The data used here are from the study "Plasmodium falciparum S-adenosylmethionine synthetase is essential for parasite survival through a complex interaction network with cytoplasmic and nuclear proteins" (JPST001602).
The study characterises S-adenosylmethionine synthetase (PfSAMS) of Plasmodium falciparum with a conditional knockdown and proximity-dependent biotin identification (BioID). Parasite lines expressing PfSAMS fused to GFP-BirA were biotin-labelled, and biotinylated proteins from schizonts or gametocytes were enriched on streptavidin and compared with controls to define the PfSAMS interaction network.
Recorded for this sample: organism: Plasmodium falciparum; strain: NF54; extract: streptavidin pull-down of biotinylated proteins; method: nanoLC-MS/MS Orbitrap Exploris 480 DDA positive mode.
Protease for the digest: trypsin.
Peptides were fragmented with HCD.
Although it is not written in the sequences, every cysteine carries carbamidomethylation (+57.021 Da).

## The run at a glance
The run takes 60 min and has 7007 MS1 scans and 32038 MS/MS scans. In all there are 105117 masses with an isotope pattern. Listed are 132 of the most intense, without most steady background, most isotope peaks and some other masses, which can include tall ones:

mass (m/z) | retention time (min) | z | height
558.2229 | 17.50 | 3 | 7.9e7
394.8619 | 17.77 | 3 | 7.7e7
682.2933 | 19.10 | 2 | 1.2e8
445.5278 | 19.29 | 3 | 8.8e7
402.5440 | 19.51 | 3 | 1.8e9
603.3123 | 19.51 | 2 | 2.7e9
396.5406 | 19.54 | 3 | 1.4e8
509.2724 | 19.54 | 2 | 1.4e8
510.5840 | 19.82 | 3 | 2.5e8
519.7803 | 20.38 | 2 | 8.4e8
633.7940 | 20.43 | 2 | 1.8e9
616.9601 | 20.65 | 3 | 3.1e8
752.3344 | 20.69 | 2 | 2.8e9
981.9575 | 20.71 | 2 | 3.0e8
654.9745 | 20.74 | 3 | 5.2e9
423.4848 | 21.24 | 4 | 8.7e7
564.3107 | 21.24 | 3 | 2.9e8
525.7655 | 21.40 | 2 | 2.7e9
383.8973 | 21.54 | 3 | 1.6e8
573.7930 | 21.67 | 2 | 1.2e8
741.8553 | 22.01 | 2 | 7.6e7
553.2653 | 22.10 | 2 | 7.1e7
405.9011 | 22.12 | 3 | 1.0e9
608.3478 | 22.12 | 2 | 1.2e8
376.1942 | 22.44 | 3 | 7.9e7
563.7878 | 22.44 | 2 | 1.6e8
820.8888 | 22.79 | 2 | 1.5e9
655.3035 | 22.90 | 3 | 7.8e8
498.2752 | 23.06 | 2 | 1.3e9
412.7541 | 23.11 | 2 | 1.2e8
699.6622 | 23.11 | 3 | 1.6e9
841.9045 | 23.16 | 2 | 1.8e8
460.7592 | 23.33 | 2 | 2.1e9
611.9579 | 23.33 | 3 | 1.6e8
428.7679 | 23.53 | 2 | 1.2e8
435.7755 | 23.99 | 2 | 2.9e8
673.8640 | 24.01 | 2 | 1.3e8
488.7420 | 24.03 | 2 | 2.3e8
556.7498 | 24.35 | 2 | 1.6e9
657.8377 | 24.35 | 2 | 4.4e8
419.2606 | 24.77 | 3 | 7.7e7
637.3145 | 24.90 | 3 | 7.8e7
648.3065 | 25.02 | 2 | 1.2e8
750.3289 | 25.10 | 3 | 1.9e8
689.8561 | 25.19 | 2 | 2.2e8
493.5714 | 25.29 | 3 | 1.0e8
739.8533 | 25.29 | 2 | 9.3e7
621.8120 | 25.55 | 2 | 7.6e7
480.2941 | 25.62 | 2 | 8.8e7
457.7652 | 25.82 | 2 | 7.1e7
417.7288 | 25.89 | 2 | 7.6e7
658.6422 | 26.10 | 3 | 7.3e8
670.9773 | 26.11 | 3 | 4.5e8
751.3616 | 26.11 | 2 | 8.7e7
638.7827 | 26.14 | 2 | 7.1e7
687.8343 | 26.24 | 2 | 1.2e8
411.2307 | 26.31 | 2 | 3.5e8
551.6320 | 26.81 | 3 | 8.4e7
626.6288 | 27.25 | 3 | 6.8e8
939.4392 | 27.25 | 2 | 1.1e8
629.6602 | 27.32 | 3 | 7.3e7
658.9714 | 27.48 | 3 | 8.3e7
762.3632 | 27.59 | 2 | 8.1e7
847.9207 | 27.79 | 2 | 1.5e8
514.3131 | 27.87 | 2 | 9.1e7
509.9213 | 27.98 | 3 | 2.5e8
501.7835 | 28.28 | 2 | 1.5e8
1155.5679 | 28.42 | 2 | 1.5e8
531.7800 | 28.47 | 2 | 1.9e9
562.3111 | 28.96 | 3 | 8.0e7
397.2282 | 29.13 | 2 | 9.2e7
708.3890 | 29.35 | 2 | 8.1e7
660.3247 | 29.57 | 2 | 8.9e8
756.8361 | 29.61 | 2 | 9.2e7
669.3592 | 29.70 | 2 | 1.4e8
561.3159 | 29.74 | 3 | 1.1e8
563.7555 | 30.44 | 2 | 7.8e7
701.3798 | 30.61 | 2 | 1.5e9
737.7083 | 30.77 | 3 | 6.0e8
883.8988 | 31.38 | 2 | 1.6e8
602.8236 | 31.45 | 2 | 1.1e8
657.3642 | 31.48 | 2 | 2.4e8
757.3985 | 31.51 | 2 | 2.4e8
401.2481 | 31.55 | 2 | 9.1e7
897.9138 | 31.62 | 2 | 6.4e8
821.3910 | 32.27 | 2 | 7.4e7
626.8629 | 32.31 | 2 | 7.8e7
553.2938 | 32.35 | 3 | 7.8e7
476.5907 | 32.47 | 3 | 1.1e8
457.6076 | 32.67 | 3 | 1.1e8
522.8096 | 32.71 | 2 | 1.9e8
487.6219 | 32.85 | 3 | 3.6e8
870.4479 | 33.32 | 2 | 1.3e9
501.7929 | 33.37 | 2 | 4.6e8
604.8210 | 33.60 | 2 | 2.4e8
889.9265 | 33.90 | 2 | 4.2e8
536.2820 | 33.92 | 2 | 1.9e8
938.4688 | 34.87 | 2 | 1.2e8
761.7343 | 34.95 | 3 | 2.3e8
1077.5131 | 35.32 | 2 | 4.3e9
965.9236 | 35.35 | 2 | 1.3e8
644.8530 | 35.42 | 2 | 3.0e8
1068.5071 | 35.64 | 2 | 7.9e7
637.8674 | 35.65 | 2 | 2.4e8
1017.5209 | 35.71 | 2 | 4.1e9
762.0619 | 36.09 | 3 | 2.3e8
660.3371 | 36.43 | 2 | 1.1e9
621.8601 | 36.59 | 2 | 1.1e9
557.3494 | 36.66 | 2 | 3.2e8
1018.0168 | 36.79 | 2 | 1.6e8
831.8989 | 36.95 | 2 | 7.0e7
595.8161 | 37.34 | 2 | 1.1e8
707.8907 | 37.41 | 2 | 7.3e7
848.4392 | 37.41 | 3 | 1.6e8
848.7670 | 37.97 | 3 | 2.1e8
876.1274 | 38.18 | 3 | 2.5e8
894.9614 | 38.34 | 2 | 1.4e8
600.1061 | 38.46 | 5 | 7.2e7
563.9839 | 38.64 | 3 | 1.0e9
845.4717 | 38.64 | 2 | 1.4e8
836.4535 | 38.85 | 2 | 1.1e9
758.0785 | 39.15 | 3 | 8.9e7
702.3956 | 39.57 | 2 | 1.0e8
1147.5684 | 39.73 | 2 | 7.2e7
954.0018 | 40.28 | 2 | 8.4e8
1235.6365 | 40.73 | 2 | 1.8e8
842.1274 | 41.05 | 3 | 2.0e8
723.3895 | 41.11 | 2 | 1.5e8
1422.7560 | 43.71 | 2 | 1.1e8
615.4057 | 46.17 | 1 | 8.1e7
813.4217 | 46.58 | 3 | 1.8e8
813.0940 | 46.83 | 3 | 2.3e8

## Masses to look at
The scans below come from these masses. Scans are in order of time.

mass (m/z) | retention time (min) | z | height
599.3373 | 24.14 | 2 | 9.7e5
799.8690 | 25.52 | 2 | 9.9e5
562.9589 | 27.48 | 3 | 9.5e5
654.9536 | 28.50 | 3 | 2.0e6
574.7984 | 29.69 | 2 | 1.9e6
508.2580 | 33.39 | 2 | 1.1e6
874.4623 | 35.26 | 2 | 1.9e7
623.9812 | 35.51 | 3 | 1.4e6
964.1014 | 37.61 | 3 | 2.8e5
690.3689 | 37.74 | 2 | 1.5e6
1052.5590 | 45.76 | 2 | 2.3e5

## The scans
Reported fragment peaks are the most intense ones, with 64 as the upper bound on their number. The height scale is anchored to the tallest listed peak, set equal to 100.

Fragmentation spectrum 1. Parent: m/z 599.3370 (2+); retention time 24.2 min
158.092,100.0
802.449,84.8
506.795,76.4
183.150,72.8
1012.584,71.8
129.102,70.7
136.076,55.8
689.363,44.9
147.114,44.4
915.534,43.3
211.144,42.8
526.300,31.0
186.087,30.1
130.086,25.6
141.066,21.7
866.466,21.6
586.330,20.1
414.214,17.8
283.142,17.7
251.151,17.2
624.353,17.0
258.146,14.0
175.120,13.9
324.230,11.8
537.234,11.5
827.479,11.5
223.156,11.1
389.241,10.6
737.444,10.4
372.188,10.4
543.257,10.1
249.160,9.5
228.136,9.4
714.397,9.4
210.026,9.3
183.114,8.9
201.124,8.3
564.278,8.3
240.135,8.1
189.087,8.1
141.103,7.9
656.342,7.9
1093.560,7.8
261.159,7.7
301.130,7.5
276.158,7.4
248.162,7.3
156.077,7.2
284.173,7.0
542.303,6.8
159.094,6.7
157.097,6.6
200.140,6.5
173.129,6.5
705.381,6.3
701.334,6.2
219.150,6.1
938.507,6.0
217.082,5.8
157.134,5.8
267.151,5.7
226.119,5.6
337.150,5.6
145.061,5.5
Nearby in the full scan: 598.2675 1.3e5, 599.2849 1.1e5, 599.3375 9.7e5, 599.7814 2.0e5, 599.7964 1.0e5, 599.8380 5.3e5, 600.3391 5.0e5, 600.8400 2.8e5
Identified fragments: y1-H2O (129.102); y1-NH3 (130.086); immonium Y (136.076); y1 (147.114); a2 (158.092); a2 isotope (159.094); int. PI-CO (183.150); b2 (186.087); int. PI (211.144); int. HL-CO (223.156); int. HL (251.151); y2-H2O (258.146); y2 (276.158); b3 (283.142); int. YH (301.130); int. PII (324.230); y3 (389.241); int. IYH (414.214); y8²⁺ (506.795); y4 (526.300); int. YHLE (543.257); int. PIIYH (624.353); y5 (689.363); y6 (802.449); y7 (915.534); y8 (1012.584)
Rank 1: NAPIIYHLEK
Estimated confidence: 99%

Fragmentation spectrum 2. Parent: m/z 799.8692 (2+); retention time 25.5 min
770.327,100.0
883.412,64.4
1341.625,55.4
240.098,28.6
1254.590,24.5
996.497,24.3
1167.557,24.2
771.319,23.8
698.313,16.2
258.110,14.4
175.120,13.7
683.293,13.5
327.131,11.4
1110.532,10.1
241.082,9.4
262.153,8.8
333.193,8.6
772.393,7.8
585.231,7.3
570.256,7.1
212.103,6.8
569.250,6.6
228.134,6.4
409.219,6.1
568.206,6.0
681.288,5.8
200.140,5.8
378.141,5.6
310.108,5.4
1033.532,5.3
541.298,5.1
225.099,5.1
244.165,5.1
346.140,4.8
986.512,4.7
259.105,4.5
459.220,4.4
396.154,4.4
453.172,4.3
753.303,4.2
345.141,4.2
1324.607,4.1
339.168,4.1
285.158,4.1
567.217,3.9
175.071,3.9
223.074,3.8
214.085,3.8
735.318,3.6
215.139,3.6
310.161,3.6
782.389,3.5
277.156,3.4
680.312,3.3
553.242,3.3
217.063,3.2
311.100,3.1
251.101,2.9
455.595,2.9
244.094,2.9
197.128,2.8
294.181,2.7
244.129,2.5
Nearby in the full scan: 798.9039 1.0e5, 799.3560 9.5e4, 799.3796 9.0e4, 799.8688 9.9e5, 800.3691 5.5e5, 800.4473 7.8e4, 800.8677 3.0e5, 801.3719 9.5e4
Identified fragments: int. SS (175.071); y1 (175.120); int. NL-CO (200.140); int. NL (228.134); b2-H2O (240.098); b2-NH3 (241.082); b2 (258.110); int. SGN (259.105); y2 (262.153); int. GNL (285.158); b3-H2O (327.131); b3 (345.141); y3 (409.219); y4 (569.250); b6-H2O (585.231); y5 (683.293); b7-H2O (698.313); y6-NH3 (753.303); y6 (770.327); y7 (883.412); y8 (996.497); y9 (1110.532); y10 (1167.557); y11 (1254.590); y12-NH3 (1324.607); y12 (1341.625)
Rank 1: EQSSGNLISNCFSR
Estimated confidence: 99%

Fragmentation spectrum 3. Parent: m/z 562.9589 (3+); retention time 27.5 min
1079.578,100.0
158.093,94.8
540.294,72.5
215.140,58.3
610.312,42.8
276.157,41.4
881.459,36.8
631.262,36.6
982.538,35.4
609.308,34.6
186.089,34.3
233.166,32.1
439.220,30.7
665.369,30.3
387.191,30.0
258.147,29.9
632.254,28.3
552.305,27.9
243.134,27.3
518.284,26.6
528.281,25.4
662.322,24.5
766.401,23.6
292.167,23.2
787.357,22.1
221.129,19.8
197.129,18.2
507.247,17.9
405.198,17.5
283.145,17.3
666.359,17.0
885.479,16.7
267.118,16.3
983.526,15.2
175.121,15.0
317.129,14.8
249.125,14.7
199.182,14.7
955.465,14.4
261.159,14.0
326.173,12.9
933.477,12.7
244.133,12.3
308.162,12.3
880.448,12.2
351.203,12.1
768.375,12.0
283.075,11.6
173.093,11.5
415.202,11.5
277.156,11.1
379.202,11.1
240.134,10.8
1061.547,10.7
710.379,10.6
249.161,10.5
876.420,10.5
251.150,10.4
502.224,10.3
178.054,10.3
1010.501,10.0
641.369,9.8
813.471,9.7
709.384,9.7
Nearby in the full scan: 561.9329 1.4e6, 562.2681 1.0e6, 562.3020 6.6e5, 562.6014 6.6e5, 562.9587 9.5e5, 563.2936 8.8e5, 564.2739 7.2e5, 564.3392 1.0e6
Identified fragments: a2 (158.093); b2 (186.089); y2-H2O (258.147); y2 (276.157); b3 (317.129); int. PPGY (415.202); y3 (439.220); int. PPGYI (528.281); y9²⁺ (540.294); y4 (552.305); int. PPGYII (641.369); y7 (885.479); y8 (982.538); y9 (1079.578)
Rank 1: NAMYKPPGYIIYEK
Estimated confidence: 99%
Further peaks fit a co-eluting peptide: KDEEEVGMTFIEEK, charge 3, m/z 561.93; its peaks: y3 (405.198); y4 (518.284); b5 (631.262); y6 (766.401)

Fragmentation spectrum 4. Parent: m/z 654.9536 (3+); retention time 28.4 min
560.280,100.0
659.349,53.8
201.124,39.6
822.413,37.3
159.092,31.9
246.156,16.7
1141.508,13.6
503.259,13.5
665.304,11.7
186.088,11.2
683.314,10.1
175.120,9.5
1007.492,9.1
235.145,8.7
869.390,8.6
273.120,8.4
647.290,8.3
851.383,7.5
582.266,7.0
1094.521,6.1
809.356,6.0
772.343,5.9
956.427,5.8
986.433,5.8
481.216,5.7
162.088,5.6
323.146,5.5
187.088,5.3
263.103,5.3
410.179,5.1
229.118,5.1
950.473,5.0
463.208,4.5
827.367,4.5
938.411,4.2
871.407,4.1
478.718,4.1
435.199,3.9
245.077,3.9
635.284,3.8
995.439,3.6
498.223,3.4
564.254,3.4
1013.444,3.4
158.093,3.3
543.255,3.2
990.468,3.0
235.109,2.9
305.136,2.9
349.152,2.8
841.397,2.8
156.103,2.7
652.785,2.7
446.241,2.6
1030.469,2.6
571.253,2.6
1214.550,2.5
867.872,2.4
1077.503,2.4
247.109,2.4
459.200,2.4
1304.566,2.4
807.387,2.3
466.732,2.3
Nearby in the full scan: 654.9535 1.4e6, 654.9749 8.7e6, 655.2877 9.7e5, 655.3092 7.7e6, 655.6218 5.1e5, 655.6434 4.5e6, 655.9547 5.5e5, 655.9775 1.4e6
Identified fragments: a2 (201.124); b2 (229.118); y5 (635.284); y6 (772.343); y14²⁺ (867.872); y7 (871.407); y8 (986.433); y10 (1214.550)
Rank 1: DIFDEEDIDVHNNMEK
Estimated confidence: 90%
Further peaks fit a co-eluting peptide: NAHSATTWSGQYVGGAEAR, charge 3, m/z 654.98; its peaks: y1 (175.120); b2 (186.088); y2 (246.156); b3 (323.146); b4 (410.179); b5 (481.216); y5 (503.259); y6 (560.280); b6 (582.266); y7 (659.349); b7 (683.314); y8 (822.413); b8 (869.390); y9 (950.473); b9 (956.427); y10 (1007.492); b10 (1013.444); y11 (1094.521); b11 (1141.508); b12 (1304.566)

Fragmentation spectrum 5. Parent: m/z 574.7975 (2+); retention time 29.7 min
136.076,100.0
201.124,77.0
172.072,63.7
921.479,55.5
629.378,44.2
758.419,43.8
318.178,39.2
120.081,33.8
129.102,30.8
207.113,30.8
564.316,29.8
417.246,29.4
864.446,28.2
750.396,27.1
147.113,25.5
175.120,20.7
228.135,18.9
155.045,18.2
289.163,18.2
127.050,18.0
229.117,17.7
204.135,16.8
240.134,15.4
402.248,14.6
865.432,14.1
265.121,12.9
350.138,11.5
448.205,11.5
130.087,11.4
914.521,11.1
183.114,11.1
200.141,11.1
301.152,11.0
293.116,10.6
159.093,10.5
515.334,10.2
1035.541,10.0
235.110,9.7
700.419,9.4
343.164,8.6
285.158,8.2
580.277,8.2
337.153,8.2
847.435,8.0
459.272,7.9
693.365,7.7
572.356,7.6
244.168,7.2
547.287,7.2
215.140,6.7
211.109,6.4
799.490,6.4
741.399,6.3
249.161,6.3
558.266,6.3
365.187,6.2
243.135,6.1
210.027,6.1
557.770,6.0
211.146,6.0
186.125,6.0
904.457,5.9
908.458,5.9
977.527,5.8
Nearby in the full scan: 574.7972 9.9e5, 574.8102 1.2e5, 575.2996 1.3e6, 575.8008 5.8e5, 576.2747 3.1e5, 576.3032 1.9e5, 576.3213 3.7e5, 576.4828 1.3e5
Identified fragments: immonium F (120.081); y1-H2O (129.102); y1-NH3 (130.087); y1 (147.113); b2-NH3 (155.045); immonium W (159.093); b2 (172.072); y2-H2O (186.125); y2 (204.135); b3 (285.158); y3-NH3 (301.152); y3 (318.178); y4 (417.246); y5-NH3 (547.287); y5 (564.316); y6 (750.396); y7 (864.446); y8 (977.527)
Rank 1: GNINWFVNGK
Estimated confidence: 99%

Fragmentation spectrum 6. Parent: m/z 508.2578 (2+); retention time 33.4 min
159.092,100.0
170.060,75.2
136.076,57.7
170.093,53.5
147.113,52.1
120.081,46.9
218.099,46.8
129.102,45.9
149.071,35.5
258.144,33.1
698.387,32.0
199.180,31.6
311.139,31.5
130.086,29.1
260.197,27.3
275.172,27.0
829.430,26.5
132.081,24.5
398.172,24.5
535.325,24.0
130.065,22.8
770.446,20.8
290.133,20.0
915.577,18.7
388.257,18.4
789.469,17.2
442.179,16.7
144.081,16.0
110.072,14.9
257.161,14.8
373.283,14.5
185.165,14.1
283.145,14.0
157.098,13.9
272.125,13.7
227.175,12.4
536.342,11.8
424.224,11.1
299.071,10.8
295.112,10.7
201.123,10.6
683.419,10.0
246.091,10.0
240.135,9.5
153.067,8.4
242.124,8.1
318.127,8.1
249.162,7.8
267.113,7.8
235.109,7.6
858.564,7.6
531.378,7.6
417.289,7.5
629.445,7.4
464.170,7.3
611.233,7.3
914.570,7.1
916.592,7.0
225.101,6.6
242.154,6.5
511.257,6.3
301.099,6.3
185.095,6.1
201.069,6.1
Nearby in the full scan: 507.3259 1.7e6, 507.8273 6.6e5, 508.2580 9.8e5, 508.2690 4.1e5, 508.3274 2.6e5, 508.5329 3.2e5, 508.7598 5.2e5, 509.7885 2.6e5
Identified fragments: immonium F (120.081); y1-H2O (129.102); y1-NH3 (130.086); immonium Y (136.076); y1 (147.113); immonium W (159.092); y2-H2O (257.161); y2-NH3 (258.144); y2 (275.172); a2 (290.133); b2 (318.127); y3 (388.257); int. YFL (424.224); int. MYF (442.179); y4 (535.325); y5 (698.387); y6 (829.430)
Rank 1: WMYFLQK
Estimated confidence: 99%
Further peaks fit a co-eluting peptide: NMSFYILK, charge 2, m/z 508.27; its peaks: b2 (246.091); y2 (260.197); y3 (373.283); y4 (536.342); y5 (683.419); y6 (770.446)

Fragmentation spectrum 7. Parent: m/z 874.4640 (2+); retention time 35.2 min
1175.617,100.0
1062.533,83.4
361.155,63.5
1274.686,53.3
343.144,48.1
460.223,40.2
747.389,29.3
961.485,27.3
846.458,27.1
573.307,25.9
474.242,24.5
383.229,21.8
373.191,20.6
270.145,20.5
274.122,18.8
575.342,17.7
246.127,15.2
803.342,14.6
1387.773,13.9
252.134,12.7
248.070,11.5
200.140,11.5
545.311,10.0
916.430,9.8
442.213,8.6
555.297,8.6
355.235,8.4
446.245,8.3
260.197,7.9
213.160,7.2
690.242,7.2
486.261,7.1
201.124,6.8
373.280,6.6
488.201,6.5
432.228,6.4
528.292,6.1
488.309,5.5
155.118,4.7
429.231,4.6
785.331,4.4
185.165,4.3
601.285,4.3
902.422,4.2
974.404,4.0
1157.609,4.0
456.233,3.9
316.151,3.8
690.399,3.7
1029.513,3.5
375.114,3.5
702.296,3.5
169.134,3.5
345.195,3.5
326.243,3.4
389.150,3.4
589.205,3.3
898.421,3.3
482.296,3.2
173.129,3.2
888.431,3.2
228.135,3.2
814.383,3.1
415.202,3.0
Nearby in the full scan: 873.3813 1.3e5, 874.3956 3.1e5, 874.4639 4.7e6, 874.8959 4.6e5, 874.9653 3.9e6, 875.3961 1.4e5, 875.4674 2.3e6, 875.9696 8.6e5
Identified fragments: a2 (173.129); int. LV-CO (185.165); b2 (201.124); int. LV (213.160); int. CL-CO (246.127); int. SC (248.070); y2 (260.197); int. CL (274.122); int. TDV (316.151); int. LVI (326.243); b3-H2O (343.144); b3 (361.155); int. CLV (373.191); y3 (373.280); int. GDSD (375.114); a4 (446.245); b4-H2O (456.233); int. SCLV (460.223); b4 (474.242); y4 (488.309); a5 (545.311); b5-H2O (555.297); b5 (573.307); y5 (575.342); y7 (747.389); y8 (846.458); y9 (961.485); y10 (1062.533); y11-H2O (1157.609); y11 (1175.617); y12 (1274.686); y13 (1387.773)
Rank 1: ISCLVITDVGDSDIIK
Estimated confidence: 99%

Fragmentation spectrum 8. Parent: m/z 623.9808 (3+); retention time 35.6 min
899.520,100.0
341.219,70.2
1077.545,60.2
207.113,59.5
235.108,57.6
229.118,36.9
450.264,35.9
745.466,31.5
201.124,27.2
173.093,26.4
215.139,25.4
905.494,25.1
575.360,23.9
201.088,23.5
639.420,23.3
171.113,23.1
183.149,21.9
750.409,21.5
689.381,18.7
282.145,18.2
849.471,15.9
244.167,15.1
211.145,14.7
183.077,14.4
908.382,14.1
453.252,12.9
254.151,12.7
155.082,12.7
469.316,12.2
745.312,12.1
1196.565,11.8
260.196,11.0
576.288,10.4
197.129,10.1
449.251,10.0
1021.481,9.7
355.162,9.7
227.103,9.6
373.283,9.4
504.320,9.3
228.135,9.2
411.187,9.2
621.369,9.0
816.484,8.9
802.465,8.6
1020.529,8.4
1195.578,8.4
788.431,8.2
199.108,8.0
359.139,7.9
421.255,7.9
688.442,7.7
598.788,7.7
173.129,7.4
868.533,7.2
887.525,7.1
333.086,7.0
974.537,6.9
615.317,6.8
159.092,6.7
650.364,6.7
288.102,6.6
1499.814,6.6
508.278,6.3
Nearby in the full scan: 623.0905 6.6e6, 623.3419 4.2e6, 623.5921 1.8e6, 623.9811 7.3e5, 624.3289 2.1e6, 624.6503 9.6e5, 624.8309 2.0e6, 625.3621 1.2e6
Identified fragments: y3²⁺ (197.129); y4 (508.278); y5 (621.369); b6 (745.312); y6 (750.409); y7 (849.471); b7 (908.382); b8 (1021.481)
Rank 1: YLHSDEYLVEIDFVK
Estimated confidence: 90%
Further peaks fit a co-eluting peptide: GIGDCGIAMLIK, charge 2, m/z 624.33; its peaks: b2 (171.113); b3 (228.135); y2 (260.196); y3 (373.283); y4 (504.320); y5 (575.360); y6 (688.442); y7 (745.466); y8 (905.494); y9 (1020.529); y10 (1077.545)

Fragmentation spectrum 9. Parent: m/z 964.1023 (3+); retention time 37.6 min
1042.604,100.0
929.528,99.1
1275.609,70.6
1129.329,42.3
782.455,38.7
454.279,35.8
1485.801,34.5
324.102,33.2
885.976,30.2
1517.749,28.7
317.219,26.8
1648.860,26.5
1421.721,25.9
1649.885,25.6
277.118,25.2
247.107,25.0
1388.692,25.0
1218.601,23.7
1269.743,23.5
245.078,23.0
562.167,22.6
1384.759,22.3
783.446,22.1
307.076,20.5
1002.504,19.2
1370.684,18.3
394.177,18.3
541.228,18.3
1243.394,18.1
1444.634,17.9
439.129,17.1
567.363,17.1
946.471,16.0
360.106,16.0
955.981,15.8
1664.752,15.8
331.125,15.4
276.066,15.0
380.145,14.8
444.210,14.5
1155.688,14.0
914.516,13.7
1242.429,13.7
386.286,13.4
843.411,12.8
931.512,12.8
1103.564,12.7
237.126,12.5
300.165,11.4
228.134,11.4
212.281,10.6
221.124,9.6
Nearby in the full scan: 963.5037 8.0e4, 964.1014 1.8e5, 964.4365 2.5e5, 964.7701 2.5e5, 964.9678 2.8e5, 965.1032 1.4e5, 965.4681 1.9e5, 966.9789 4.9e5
Identified fragments: int. NI (228.134); int. DE (245.078); int. CD (276.066); y3 (317.219); b2 (324.102); int. TDN (331.125); int. DDE (360.106); int. YTD (380.145); b3 (439.129); int. TDNI (444.210); y4 (454.279); y5 (567.363); y7 (782.455); y8 (929.528); y9 (1042.604); b9 (1129.329); y10 (1155.688); b10 (1242.429); y11 (1269.743); y12 (1384.759); y13 (1485.801); y14 (1648.860)
Rank 1: YCDESDDEDIYTDNIIFSQIHGLK
Estimated confidence: 99%
Further peaks fit a co-eluting peptide: YTFEIGDTSLYSEYIK, charge 2, m/z 964.97; its peaks: b4 (541.228); y9 (1103.564); y11 (1275.609); y12 (1388.692); y13 (1517.749)

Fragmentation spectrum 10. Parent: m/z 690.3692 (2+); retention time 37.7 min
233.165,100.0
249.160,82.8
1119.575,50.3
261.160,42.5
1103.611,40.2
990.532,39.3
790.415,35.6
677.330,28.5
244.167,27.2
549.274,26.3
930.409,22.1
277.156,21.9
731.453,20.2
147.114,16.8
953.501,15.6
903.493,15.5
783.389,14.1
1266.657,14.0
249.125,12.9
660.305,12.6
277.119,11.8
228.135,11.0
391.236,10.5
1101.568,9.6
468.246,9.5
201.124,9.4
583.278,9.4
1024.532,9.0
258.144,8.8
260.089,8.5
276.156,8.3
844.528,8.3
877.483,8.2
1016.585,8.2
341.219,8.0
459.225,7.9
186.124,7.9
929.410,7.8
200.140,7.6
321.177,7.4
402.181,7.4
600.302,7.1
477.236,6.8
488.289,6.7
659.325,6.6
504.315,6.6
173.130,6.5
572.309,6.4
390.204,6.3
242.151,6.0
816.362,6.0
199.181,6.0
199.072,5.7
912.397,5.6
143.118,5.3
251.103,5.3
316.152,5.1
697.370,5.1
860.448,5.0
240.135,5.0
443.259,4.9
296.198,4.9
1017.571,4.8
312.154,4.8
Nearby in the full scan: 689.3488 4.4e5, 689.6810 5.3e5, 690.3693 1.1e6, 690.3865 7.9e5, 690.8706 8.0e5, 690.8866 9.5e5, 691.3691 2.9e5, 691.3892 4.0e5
Identified fragments: y1 (147.114); int. SL-CO (173.130); int. SL (201.124); a2 (233.165); int. IQ (242.151); int. FE-CO (249.125); y2-H2O (258.144); b2 (261.160); y2 (276.156); int. FE (277.119); b3 (390.204); int. IQC (402.181); b4-H2O (459.225); b4 (477.236); y4 (549.274); b5-H2O (572.309); y5-H2O (659.325); y5-NH3 (660.305); y5 (677.330); y6 (790.415); y7 (903.493); y8 (990.532); y9-H2O (1101.568); y9 (1119.575)
Rank 1: LFESLIQCIEK
Estimated confidence: 99%
Further peaks fit a co-eluting peptide: FDHTNSLNIAGLSLDFSSK, charge 3, m/z 689.35; its peaks: y3 (321.177); y4 (468.246); y5 (583.278); y7 (783.389); b8 (929.410); y9 (953.501); y10 (1024.532)

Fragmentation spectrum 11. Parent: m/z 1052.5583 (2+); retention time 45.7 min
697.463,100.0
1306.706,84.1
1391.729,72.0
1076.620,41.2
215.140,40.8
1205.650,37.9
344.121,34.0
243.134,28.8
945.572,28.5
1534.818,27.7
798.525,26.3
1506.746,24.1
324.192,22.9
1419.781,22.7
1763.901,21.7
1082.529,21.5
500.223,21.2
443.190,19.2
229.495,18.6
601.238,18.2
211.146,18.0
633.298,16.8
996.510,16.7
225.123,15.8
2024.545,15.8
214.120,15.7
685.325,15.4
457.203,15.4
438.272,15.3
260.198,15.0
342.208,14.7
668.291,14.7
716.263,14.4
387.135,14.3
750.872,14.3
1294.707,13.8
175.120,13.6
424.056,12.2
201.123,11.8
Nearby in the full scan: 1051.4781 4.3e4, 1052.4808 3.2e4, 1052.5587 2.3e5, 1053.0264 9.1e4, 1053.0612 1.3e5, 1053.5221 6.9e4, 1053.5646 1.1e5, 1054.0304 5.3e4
Identified fragments: int. PI (211.146); int. VN (214.120); a2 (215.140); b2-H2O (225.123); b2 (243.134); y2 (260.198); b3-H2O (324.192); b3 (342.208); int. NND (344.121); int. PINI (438.272); int. VNND (443.190); int. NNDI (457.203); b6-NH3 (668.291); b6 (685.325); y6 (697.463); y8 (945.572); y9 (1076.620); y10 (1205.650); y11 (1306.706); y12 (1419.781); y13 (1534.818)
Rank 1: EIVNNDITEMFTPINILK
Estimated confidence: 99%

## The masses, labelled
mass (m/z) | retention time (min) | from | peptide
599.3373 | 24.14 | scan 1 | NAPIIYHLEK
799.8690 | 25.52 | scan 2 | EQSSGNLISNCFSR
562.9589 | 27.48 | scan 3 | NAMYKPPGYIIYEK
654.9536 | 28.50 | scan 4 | DIFDEEDIDVHNNMEK
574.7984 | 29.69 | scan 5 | GNINWFVNGK
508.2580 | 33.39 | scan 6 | WMYFLQK
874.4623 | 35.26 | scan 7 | ISCLVITDVGDSDIIK
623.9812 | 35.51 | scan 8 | YLHSDEYLVEIDFVK
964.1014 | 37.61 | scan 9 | YCDESDDEDIYTDNIIFSQIHGLK
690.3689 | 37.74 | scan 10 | LFESLIQCIEK
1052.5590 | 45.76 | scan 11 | EIVNNDITEMFTPINILK